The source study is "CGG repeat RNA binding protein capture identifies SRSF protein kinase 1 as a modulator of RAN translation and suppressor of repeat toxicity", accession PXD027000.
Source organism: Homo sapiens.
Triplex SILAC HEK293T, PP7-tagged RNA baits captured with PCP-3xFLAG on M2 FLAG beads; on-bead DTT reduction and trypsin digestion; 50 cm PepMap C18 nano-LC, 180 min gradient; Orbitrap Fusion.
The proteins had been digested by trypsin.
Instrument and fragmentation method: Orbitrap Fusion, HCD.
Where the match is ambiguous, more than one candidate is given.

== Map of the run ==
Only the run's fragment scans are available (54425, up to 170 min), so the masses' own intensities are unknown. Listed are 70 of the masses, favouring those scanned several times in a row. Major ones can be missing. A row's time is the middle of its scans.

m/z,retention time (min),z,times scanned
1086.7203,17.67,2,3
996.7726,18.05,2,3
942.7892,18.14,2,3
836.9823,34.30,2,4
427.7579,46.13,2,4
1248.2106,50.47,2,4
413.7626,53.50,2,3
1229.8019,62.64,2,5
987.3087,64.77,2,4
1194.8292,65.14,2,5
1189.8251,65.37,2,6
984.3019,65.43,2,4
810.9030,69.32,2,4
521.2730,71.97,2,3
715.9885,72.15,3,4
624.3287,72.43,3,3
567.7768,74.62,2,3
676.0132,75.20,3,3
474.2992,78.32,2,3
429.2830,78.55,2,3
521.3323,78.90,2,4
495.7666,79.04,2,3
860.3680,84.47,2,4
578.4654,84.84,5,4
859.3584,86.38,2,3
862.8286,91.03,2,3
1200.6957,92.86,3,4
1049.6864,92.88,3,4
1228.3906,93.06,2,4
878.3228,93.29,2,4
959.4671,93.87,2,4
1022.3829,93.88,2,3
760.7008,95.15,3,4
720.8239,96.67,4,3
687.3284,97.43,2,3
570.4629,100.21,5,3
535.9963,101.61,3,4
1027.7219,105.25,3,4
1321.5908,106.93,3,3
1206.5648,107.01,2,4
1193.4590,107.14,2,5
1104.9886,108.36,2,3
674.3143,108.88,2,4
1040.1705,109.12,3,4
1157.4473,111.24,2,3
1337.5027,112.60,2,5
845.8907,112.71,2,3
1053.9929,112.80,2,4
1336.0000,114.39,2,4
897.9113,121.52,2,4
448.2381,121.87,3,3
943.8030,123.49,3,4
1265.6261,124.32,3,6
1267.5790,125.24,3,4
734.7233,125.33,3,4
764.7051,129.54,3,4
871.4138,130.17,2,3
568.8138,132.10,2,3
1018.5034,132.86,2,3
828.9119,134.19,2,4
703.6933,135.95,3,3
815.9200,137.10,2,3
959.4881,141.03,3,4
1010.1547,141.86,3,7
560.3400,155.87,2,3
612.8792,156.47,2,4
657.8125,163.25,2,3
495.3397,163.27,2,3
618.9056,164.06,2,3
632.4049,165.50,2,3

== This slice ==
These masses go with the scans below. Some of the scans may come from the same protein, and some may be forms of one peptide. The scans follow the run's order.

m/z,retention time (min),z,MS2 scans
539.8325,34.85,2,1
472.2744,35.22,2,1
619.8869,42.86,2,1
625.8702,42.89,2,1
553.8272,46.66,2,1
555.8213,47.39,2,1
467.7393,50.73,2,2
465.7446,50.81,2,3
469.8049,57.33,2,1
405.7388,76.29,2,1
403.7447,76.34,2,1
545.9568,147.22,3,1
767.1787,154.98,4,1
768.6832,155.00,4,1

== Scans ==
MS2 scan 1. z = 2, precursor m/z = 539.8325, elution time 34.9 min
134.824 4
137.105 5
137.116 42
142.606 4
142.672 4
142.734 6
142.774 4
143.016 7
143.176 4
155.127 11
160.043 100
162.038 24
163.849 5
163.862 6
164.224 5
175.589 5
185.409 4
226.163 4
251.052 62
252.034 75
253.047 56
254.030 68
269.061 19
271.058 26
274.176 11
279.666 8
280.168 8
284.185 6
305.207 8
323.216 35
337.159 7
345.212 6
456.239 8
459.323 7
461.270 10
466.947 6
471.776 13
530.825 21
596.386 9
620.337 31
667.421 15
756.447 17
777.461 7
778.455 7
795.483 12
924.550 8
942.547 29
Possible sequences:
1. K(+8)FQAHK(+8)PAK(+8) | 0.99
Source protein: Leydig cell tumor 10 kDa protein homolog (C19orf53, Q9UNZ5)
Peak annotations: [(137.116, "y1-H2O"), (323.216, "y3"), (620.337, "b5"), (942.547, "y8"), (530.825, "precursor-H2O++"), (756.447, "b6"), (667.421, "y6"), (471.776, "y8++"), (795.483, "y7"), (155.127, "y1"), (596.386, "y5"), (305.207, "y3-H2O"), (337.159, "internal-QAH"), (459.323, "y4"), (778.455, "y7-NH3"), (345.212, "internal-AHK(+8)"), (284.185, "b2"), (226.163, "y2")]

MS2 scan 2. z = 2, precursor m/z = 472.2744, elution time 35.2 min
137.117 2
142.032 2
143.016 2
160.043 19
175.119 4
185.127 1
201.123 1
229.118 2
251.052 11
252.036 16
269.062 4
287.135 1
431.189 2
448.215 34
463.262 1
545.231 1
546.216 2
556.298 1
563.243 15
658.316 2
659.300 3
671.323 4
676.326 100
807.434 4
Possible sequences:
1. K(+8)K(+8)DELER(+10) | 0.90
Source protein: Small ribosomal subunit protein uS7 (RPS5, P46782)
Peak annotations: [(671.323, "y5"), (807.434, "y6"), (556.298, "y4"), (463.262, "precursor-H2O++"), (185.127, "y1")]

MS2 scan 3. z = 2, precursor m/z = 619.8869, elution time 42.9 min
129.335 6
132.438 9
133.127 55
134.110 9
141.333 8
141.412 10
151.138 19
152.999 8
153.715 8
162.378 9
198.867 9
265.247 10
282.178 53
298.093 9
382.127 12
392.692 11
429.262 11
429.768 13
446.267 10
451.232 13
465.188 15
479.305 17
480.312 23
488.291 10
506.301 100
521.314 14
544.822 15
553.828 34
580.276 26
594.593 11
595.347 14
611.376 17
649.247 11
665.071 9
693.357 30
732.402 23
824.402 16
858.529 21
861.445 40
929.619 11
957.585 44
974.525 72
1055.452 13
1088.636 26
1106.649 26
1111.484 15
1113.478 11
Possible sequences:
1. K(+4)K(+4)IEHDVVMK(+4) | 0.99
Source protein: Leydig cell tumor 10 kDa protein homolog (C19orf53, Q9UNZ5)
Peak annotations: [(974.525, "y8"), (133.127, "y1-H2O"), (282.178, "y2"), (957.585, "b8"), (861.445, "y7"), (553.828, "y9++"), (1106.649, "y9"), (1088.636, "b9"), (480.312, "y4"), (732.402, "y6"), (858.529, "b7"), (151.138, "y1"), (479.305, "b8++"), (611.376, "precursor-NH3++"), (544.822, "b9++"), (595.347, "y5"), (429.768, "b7++"), (451.232, "internal-HDVV"), (265.247, "b2"), (134.110, "y1-NH3")]

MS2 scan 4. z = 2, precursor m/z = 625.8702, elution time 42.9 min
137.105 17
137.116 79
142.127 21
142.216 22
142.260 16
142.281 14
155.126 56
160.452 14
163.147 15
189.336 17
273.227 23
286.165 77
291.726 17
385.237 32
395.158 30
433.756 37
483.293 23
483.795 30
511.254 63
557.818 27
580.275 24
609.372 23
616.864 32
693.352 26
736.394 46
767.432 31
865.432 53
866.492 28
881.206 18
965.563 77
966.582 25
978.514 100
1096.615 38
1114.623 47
Possible sequences:
1. K(+8)K(+8)IEHDVVMK(+8) | 0.99
Source protein: Leydig cell tumor 10 kDa protein homolog (C19orf53, Q9UNZ5)
Peak annotations: [(978.514, "y8"), (137.116, "y1-H2O"), (965.563, "b8"), (286.165, "y2"), (155.126, "y1"), (865.432, "y7"), (1114.623, "y9"), (736.394, "y6"), (1096.615, "b9"), (433.756, "b7++"), (385.237, "y3"), (616.864, "precursor-H2O++"), (767.432, "b6"), (866.492, "b7"), (557.818, "y9++"), (483.293, "b8++"), (273.227, "b2")]

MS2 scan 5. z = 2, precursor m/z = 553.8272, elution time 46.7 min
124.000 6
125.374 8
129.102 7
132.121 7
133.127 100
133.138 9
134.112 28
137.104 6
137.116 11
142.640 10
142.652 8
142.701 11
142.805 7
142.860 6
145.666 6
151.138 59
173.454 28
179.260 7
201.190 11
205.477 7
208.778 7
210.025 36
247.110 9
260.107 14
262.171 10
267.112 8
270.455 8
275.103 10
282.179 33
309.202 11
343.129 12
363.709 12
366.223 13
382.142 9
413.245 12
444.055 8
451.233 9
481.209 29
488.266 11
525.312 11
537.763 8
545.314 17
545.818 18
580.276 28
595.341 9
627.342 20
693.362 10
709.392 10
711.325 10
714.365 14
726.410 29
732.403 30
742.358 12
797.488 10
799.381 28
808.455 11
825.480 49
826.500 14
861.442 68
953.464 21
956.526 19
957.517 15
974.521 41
Compared with scan 3, the neutral mass is about 132.12 Da lighter. Shared peaks include that scan's y1, y2, y5, y6, y7 and y8. Shifted by that mass, divided by the ion's charge: that scan's b7 to 726.410 (b6 here), b7++ to 363.709 (b6++ here), b8 to 825.480 (b7 here), b8++ to 413.245 (b7++ here), b9 to 956.526 (b8 here).
Possible sequences:
1. K(+4)IEHDVVMK(+4) | 0.99
Source protein: Leydig cell tumor 10 kDa protein homolog (C19orf53, Q9UNZ5)
Peak annotations: [(133.127, "y1-H2O"), (861.442, "y7"), (151.138, "y1"), (825.480, "b7"), (974.521, "y8"), (282.179, "y2"), (732.403, "y6"), (726.410, "b6"), (481.209, "internal-EHDV"), (134.112, "y1-NH3"), (627.342, "b5"), (956.526, "b8"), (545.818, "precursor-NH3++ 13C"), (545.314, "precursor-NH3++"), (957.517, "y8-NH3"), (413.245, "b7++"), (363.709, "b6++"), (808.455, "b7-NH3"), (797.488, "a7"), (709.392, "b6-NH3"), (595.341, "y5"), (451.233, "internal-HDVV"), (267.112, "internal-EH")]

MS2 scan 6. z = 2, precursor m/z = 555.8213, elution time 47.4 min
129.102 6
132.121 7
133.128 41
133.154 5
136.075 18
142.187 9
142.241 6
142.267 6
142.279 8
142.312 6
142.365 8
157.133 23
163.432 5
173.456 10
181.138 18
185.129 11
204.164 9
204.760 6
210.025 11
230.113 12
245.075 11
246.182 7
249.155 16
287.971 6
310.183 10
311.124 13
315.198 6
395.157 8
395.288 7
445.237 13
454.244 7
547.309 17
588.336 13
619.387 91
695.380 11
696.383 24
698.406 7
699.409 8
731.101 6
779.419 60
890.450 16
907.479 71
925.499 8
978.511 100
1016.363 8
Possible sequences:
1. K(+4)AQC(cam)PIVER(+6) | 0.99
Source protein: Small ribosomal subunit protein uS7 (RPS5, P46782)
Peak annotations: [(978.511, "y8"), (619.387, "y5"), (907.479, "y7"), (779.419, "y6"), (181.138, "y1"), (547.309, "precursor-NH3++"), (890.450, "y7-NH3"), (445.237, "y7-H2O++"), (310.183, "y2"), (204.164, "b2"), (454.244, "y7++"), (315.198, "b3-NH3")]

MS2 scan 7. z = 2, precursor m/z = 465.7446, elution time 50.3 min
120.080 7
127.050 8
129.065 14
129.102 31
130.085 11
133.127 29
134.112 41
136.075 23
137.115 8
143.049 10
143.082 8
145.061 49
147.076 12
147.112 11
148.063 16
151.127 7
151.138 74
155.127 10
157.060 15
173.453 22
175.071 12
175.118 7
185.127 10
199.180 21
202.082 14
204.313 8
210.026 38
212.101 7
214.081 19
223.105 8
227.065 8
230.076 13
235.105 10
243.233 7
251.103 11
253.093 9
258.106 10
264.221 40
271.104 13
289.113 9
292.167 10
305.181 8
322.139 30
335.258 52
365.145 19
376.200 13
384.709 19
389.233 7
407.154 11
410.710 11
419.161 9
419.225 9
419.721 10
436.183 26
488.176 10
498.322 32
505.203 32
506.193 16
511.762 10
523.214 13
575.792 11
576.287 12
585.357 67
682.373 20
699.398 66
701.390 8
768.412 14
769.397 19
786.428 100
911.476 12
Possible sequences:
1. GSSNSYAIK(+4) | 0.99
Source protein: Small ribosomal subunit protein uS7 (RPS5, P46782)
Peak annotations: [(786.428, "y7"), (151.138, "y1"), (585.357, "y5"), (699.398, "y6"), (335.258, "y3"), (145.061, "b2"), (134.112, "y1-NH3"), (264.221, "y2"), (498.322, "y4"), (322.139, "internal-SYA"), (133.127, "y1-H2O"), (436.183, "internal-NSYA"), (136.075, "immonium Y"), (682.373, "y6-NH3"), (384.709, "y7-H2O++"), (214.081, "b3-H2O"), (769.397, "y7-NH3"), (365.145, "internal-NSY"), (157.060, "internal-SS-H2O"), (202.082, "internal-SN"), (768.412, "y7-H2O"), (271.104, "internal-SSN-H2O"), (147.076, "internal-SS-CO"), (175.071, "internal-SS"), (251.103, "internal-SY"), (185.127, "internal-AI"), (289.113, "internal-SSN"), (223.105, "internal-SY-CO"), (127.050, "b2-H2O")]

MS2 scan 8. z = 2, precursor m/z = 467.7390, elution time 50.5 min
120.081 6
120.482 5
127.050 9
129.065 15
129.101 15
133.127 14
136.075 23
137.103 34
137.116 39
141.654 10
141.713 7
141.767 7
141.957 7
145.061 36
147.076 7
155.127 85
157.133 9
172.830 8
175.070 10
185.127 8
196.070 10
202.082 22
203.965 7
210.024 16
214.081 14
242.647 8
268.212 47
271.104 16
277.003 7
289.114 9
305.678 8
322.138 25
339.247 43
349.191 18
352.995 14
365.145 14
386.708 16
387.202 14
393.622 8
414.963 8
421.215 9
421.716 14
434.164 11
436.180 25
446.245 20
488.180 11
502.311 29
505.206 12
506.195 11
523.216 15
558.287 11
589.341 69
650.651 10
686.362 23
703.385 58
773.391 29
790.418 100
Compared with scan 7, this peptide measures about 3.99 Da heavier. The peaks in common include scan 7's b2. Moved by the same mass: that scan's y1 to 155.127, y2 to 268.212, y3 to 339.247, y4 to 502.311, y5 to 589.341.
Possible sequences:
1. GSSNSYAIK(+8) | 0.99
Source protein: Small ribosomal subunit protein uS7 (RPS5, P46782)
Peak annotations: [(790.418, "y7"), (155.127, "y1"), (589.341, "y5"), (703.385, "y6"), (268.212, "y2"), (339.247, "y3"), (137.116, "y1-H2O"), (145.061, "b2"), (773.391, "y7-NH3"), (502.311, "y4"), (322.138, "internal-SYA"), (436.180, "internal-NSYA"), (136.075, "immonium Y"), (686.362, "y6-NH3"), (202.082, "internal-SN"), (386.708, "y7-H2O++"), (271.104, "internal-SSN-H2O"), (387.202, "y7-NH3++"), (214.081, "b3-H2O"), (365.145, "internal-NSY"), (175.070, "internal-SS"), (289.114, "internal-SSN"), (157.133, "internal-AI-CO"), (127.050, "b2-H2O"), (185.127, "internal-AI"), (147.076, "internal-SS-CO")]

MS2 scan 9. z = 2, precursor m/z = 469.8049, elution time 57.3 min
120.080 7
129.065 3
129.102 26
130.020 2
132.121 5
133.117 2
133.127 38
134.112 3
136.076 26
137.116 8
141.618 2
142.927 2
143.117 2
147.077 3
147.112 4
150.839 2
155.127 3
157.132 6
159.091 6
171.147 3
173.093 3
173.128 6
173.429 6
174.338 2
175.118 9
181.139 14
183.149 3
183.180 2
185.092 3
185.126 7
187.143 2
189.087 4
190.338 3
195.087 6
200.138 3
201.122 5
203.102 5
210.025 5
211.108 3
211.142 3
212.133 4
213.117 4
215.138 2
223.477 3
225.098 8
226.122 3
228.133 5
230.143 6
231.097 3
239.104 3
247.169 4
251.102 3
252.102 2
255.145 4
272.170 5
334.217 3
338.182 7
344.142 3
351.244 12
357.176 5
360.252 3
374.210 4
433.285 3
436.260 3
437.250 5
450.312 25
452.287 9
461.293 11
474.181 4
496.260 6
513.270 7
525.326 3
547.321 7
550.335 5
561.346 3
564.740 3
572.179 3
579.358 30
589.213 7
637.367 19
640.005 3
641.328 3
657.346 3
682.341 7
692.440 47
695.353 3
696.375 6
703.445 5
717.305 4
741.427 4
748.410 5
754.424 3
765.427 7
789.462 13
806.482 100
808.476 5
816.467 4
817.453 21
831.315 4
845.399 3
Possible sequences:
1. K(+4)NLEVGIR(+6) | 0.99
Source protein: Leydig cell tumor 10 kDa protein homolog (C19orf53, Q9UNZ5)
Peak annotations: [(806.482, "y7"), (692.440, "y6"), (579.358, "y5"), (450.312, "y4"), (181.139, "y1"), (789.462, "y7-NH3"), (351.244, "y3"), (461.293, "precursor-NH3++"), (230.143, "b2-NH3"), (357.176, "internal-NLE"), (247.169, "b2"), (561.346, "y5-H2O"), (334.217, "y3-NH3"), (433.285, "y4-NH3"), (360.252, "b3")]

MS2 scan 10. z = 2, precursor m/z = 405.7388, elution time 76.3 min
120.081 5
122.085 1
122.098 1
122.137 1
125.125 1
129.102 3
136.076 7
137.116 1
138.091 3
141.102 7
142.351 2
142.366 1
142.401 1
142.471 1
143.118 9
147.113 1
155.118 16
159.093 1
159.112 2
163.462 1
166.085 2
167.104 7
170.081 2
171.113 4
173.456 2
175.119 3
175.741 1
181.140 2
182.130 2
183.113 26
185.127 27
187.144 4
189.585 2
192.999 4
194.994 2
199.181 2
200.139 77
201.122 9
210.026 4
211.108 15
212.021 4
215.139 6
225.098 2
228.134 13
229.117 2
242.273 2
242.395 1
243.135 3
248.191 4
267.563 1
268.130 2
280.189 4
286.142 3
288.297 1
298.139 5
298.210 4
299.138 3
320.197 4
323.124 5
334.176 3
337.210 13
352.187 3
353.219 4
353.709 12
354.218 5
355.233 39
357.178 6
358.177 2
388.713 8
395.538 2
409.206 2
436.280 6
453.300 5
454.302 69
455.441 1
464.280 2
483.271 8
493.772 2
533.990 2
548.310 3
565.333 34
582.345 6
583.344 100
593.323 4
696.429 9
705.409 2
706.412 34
Possible sequences:
1. NLEVGIR(+10) | 0.99
Source protein: Leydig cell tumor 10 kDa protein homolog (C19orf53, Q9UNZ5)
Peak annotations: [(583.344, "y5"), (200.139, "a2"), (454.302, "y4"), (355.233, "y3"), (565.333, "y5-H2O"), (185.127, "y1"), (211.108, "b2-NH3"), (228.134, "b2"), (696.429, "y6"), (143.118, "internal-GI-CO"), (201.122, "internal-EV-CO"), (215.139, "internal-LE-CO"), (357.178, "b3"), (298.210, "y2"), (171.113, "internal-GI"), (243.135, "internal-LE"), (286.142, "internal-EVG"), (268.130, "internal-EVG-H2O"), (229.117, "internal-EV")]

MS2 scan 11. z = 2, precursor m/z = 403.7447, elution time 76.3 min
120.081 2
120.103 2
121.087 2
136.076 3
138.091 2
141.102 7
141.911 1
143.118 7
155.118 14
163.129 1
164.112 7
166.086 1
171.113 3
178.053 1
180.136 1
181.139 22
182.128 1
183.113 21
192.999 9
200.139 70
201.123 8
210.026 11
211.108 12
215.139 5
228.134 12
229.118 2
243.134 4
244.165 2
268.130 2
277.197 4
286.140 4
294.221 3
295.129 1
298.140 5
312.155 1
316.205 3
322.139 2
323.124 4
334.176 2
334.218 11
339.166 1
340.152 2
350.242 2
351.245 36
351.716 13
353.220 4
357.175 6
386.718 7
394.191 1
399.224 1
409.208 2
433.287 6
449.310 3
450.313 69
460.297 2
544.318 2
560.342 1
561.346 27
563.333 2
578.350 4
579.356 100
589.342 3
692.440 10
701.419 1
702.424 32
Compared with scan 10, the neutral mass is about 3.99 Da lighter. Shared peaks include that scan's b2 and b3. Shifted by that mass: scan 10's y1 to 181.139, y2 to 294.221, y3 to 351.245, y4 to 450.313, y5 to 579.356.
Possible sequences:
1. NLEVGIR(+6) | 0.99
Source protein: Leydig cell tumor 10 kDa protein homolog (C19orf53, Q9UNZ5)
Peak annotations: [(579.356, "y5"), (200.139, "a2"), (450.313, "y4"), (351.245, "y3"), (561.346, "y5-H2O"), (181.139, "y1"), (228.134, "b2"), (211.108, "b2-NH3"), (334.218, "y3-NH3"), (692.440, "y6"), (201.123, "internal-EV-CO"), (164.112, "y1-NH3"), (143.118, "internal-GI-CO"), (357.175, "b3"), (433.287, "y4-NH3"), (215.139, "internal-LE-CO"), (277.197, "y2-NH3"), (243.134, "internal-LE"), (286.140, "internal-EVG"), (171.113, "internal-GI"), (294.221, "y2"), (340.152, "b3-NH3"), (268.130, "internal-EVG-H2O"), (229.118, "internal-EV"), (399.224, "internal-LEVG"), (163.129, "y1-H2O"), (339.166, "b3-H2O")]

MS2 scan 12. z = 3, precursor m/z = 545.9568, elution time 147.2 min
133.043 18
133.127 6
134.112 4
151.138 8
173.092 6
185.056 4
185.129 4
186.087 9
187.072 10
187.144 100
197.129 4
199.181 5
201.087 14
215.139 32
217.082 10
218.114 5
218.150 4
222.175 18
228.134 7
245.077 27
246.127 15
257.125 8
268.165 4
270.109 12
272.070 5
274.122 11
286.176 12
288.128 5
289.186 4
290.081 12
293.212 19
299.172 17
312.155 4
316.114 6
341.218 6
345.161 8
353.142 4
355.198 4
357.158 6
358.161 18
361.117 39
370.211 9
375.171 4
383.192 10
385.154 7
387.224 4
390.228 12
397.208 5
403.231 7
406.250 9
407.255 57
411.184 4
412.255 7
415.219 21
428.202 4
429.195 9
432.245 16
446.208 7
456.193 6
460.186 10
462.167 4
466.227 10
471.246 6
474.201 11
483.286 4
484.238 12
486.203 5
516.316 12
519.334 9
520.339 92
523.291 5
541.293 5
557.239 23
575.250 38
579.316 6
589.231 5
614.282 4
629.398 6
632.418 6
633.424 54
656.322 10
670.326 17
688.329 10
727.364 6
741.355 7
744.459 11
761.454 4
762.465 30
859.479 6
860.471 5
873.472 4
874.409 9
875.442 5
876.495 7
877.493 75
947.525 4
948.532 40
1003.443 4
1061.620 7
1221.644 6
Possible sequences:
1. TIAEC(cam)LADELINAAK(+4) | 0.99
Source protein: Small ribosomal subunit protein uS7 (RPS5, P46782)
Peak annotations: [(187.144, "a2"), (520.339, "y5"), (877.493, "y8"), (407.255, "y4"), (633.424, "y6"), (948.532, "y9"), (361.117, "internal-AEC(cam)"), (575.250, "b5"), (215.139, "b2"), (762.465, "y7"), (245.077, "internal-DE"), (557.239, "b5-H2O"), (415.219, "b4"), (293.212, "y3"), (222.175, "y2"), (133.043, "immonium C(cam)"), (358.161, "internal-DEL"), (299.172, "internal-INA"), (670.326, "b6-H2O"), (246.127, "internal-C(cam)L-CO"), (201.087, "internal-AE"), (286.176, "b3"), (390.228, "y4-NH3"), (290.081, "internal-EC(cam)"), (474.201, "internal-IAEC(cam)"), (274.122, "internal-C(cam)L"), (744.459, "y7-H2O"), (688.329, "b6"), (187.072, "internal-AD"), (460.186, "internal-C(cam)LAD"), (217.082, "internal-DE-CO"), (186.087, "internal-NA"), (370.211, "internal-INAA"), (429.195, "internal-LADE"), (151.138, "y1"), (345.161, "internal-C(cam)LA"), (257.125, "internal-NAA"), (228.134, "internal-IN"), (1061.620, "y10"), (741.355, "b7-H2O"), (412.255, "internal-LINA"), (316.114, "internal-ADE"), (341.218, "internal-LIN"), (859.479, "y8-H2O"), (471.246, "internal-DELI"), (133.127, "y1-H2O"), (173.092, "internal-AE-CO"), (1221.644, "y11"), (860.471, "y8-NH3"), (397.208, "b4-H2O"), (272.070, "internal-EC(cam)-H2O"), (1003.443, "b9"), (387.224, "a4"), (197.129, "b2-H2O"), (268.165, "b3-H2O"), (185.129, "internal-IA"), (134.112, "y1-NH3")]

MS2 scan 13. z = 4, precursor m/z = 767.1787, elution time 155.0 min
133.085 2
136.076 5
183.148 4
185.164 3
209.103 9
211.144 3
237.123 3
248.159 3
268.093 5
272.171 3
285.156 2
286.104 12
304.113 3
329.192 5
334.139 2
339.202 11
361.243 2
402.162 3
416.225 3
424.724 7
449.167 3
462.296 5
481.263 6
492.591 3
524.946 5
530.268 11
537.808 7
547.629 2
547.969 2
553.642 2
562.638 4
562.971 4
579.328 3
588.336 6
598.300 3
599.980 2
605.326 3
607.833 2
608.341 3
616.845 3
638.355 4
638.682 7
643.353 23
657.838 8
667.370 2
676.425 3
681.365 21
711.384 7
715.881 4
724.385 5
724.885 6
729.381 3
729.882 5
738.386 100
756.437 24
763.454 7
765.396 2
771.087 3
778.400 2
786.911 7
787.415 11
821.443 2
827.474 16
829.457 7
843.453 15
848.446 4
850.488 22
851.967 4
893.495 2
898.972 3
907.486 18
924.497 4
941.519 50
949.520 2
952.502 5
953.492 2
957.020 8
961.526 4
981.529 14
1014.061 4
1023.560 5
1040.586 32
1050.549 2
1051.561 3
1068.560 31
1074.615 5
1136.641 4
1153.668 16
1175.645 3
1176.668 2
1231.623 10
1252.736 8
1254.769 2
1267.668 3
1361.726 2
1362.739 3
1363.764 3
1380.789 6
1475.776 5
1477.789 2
Possible sequences:
1. HAFEIIHLLTGENPLQVLVNAIINSGPR | 0.99
Source protein: Small ribosomal subunit protein uS7 (RPS5, P46782)
Peak annotations: [(738.386, "b13++"), (941.519, "y9"), (1040.586, "y10"), (756.437, "y7"), (643.353, "y6"), (681.365, "b12++"), (907.486, "b16++"), (1153.668, "y11"), (827.474, "y8"), (843.453, "b15++"), (339.202, "internal-PLQ"), (787.415, "b14++ 13C"), (530.268, "y5"), (209.103, "b2"), (1252.736, "y12"), (957.020, "b17++"), (786.911, "b14++"), (537.808, "b9++"), (711.384, "b6"), (424.724, "b7++"), (1380.789, "y13"), (481.263, "b8++"), (588.336, "b10++"), (329.192, "y3"), (524.946, "b14+++"), (1074.615, "b9"), (729.882, "b13-NH3++"), (1475.776, "b13"), (1023.560, "y10-NH3"), (562.971, "b15+++ 13C"), (961.526, "b8"), (638.355, "b17+++"), (848.446, "b7"), (924.497, "y9-NH3"), (562.638, "b15+++"), (1136.641, "y11-NH3"), (183.148, "internal-PL-CO"), (616.845, "b11++"), (579.328, "b10-H2O++"), (492.591, "b13+++"), (598.300, "b5"), (605.326, "b16+++"), (898.972, "b16-NH3++"), (402.162, "internal-TGEN"), (416.225, "y4"), (1363.764, "y13-NH3"), (608.341, "b11-H2O++ 13C"), (1362.739, "b12 13C"), (729.381, "b13-H2O++"), (272.171, "y2"), (211.144, "internal-PL"), (1175.645, "b10"), (778.400, "b14-NH3++"), (1361.726, "b12"), (607.833, "b11-H2O++"), (285.156, "internal-VNA")]
Probable second peptide in the scan: DSTYSMSSTLTLTK [z=2] - y2 248.159, b3 304.113, y3 361.243, y4 462.296, y6 676.425, y7 763.454, y8 850.488, y9 981.529, y10 1068.560, y11 1231.623

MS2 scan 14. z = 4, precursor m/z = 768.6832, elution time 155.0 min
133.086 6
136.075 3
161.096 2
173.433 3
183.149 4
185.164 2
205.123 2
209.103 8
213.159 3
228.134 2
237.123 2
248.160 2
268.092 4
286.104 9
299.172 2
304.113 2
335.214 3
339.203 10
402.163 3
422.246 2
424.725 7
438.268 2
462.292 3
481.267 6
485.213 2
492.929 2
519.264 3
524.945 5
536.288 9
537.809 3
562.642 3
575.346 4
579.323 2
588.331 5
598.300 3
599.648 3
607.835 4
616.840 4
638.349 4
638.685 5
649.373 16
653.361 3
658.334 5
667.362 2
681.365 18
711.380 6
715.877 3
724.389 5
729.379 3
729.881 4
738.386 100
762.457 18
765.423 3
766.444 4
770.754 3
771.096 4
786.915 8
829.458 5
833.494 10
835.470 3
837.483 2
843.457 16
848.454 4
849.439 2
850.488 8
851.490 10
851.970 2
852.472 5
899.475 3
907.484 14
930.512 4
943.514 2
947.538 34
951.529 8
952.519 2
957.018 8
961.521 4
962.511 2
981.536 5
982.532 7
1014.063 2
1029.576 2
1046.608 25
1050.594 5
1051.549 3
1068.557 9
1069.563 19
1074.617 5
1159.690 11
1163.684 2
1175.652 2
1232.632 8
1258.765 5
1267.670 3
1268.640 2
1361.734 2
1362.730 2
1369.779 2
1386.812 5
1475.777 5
Against scan 13, this peptide measures about 6.02 Da heavier. Recurring here: scan 13's b13++, b14++, b14+++, b15++, b15+++, b16++, b17++ and b17+++. Moved by the same mass: that scan's y3 to 335.214, y4 to 422.246, y5 to 536.288, y6 to 649.373, y7 to 762.457.
Possible sequences:
1. HAFEIIHLLTGENPLQVLVNAIINSGPR(+6) | 0.99
Source protein: Small ribosomal subunit protein uS7 (RPS5, P46782)
Peak annotations: [(738.386, "b13++"), (947.538, "y9"), (1046.608, "y10"), (681.365, "b12++"), (762.457, "y7"), (649.373, "y6"), (843.457, "b15++"), (907.484, "b16++"), (1159.690, "y11"), (339.203, "internal-PLQ"), (833.494, "y8"), (536.288, "y5"), (957.018, "b17++"), (786.915, "b14++"), (209.103, "b2"), (424.725, "b7++"), (711.380, "b6"), (481.267, "b8++"), (638.685, "b17+++ 13C"), (588.331, "b10++"), (524.945, "b14+++"), (1074.617, "b9"), (1258.765, "y12"), (1475.777, "b13"), (1386.812, "y13"), (729.881, "b13-NH3++"), (638.349, "b17+++"), (607.835, "b11-H2O++"), (961.521, "b8"), (930.512, "y9-NH3"), (616.840, "b11++"), (537.809, "b9++"), (729.379, "b13-H2O++"), (598.300, "b5"), (335.214, "y3"), (402.163, "internal-TGEN"), (519.264, "y5-NH3"), (213.159, "internal-VL"), (770.754, "b21+++"), (562.642, "b15+++"), (1175.652, "b10"), (1362.730, "b12 13C"), (1029.576, "y10-NH3"), (1361.734, "b12"), (422.246, "y4"), (943.514, "b8-H2O"), (485.213, "b4"), (185.164, "internal-VL-CO"), (299.172, "internal-NAI"), (1369.779, "y13-NH3"), (579.323, "b10-H2O++"), (228.134, "internal-QV"), (438.268, "internal-PLQV")]

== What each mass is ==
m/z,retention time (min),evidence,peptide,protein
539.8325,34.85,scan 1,K(+8)FQAHK(+8)PAK(+8),C19orf53
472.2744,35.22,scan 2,K(+8)K(+8)DELER(+10),RPS5
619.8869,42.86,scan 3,K(+4)K(+4)IEHDVVMK(+4),C19orf53
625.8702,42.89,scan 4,K(+8)K(+8)IEHDVVMK(+8),C19orf53
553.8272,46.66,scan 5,K(+4)IEHDVVMK(+4),C19orf53
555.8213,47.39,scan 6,K(+4)AQC(cam)PIVER(+6),RPS5
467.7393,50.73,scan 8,GSSNSYAIK(+8),RPS5
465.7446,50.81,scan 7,GSSNSYAIK(+4),RPS5
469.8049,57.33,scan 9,K(+4)NLEVGIR(+6),C19orf53
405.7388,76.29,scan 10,NLEVGIR(+10),C19orf53
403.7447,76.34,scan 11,NLEVGIR(+6),C19orf53
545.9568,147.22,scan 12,TIAEC(cam)LADELINAAK(+4),RPS5
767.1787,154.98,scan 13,HAFEIIHLLTGENPLQVLVNAIINSGPR,RPS5
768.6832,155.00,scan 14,HAFEIIHLLTGENPLQVLVNAIINSGPR(+6),RPS5

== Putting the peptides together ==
- Scans 1, 3, 4, 5, 9, 10 and 11: 5 peptides of Leydig cell tumor 10 kDa protein homolog (C19orf53, Q9UNZ5). These scans cover residues 7-15 and 51-68 of its 99 residues.
- Scans 2, 6, 7, 8, 12, 13 and 14: 5 peptides of Small ribosomal subunit protein uS7 (RPS5, P46782). These scans cover residues 63-71, 95-122 and 168-198 of its 204 residues.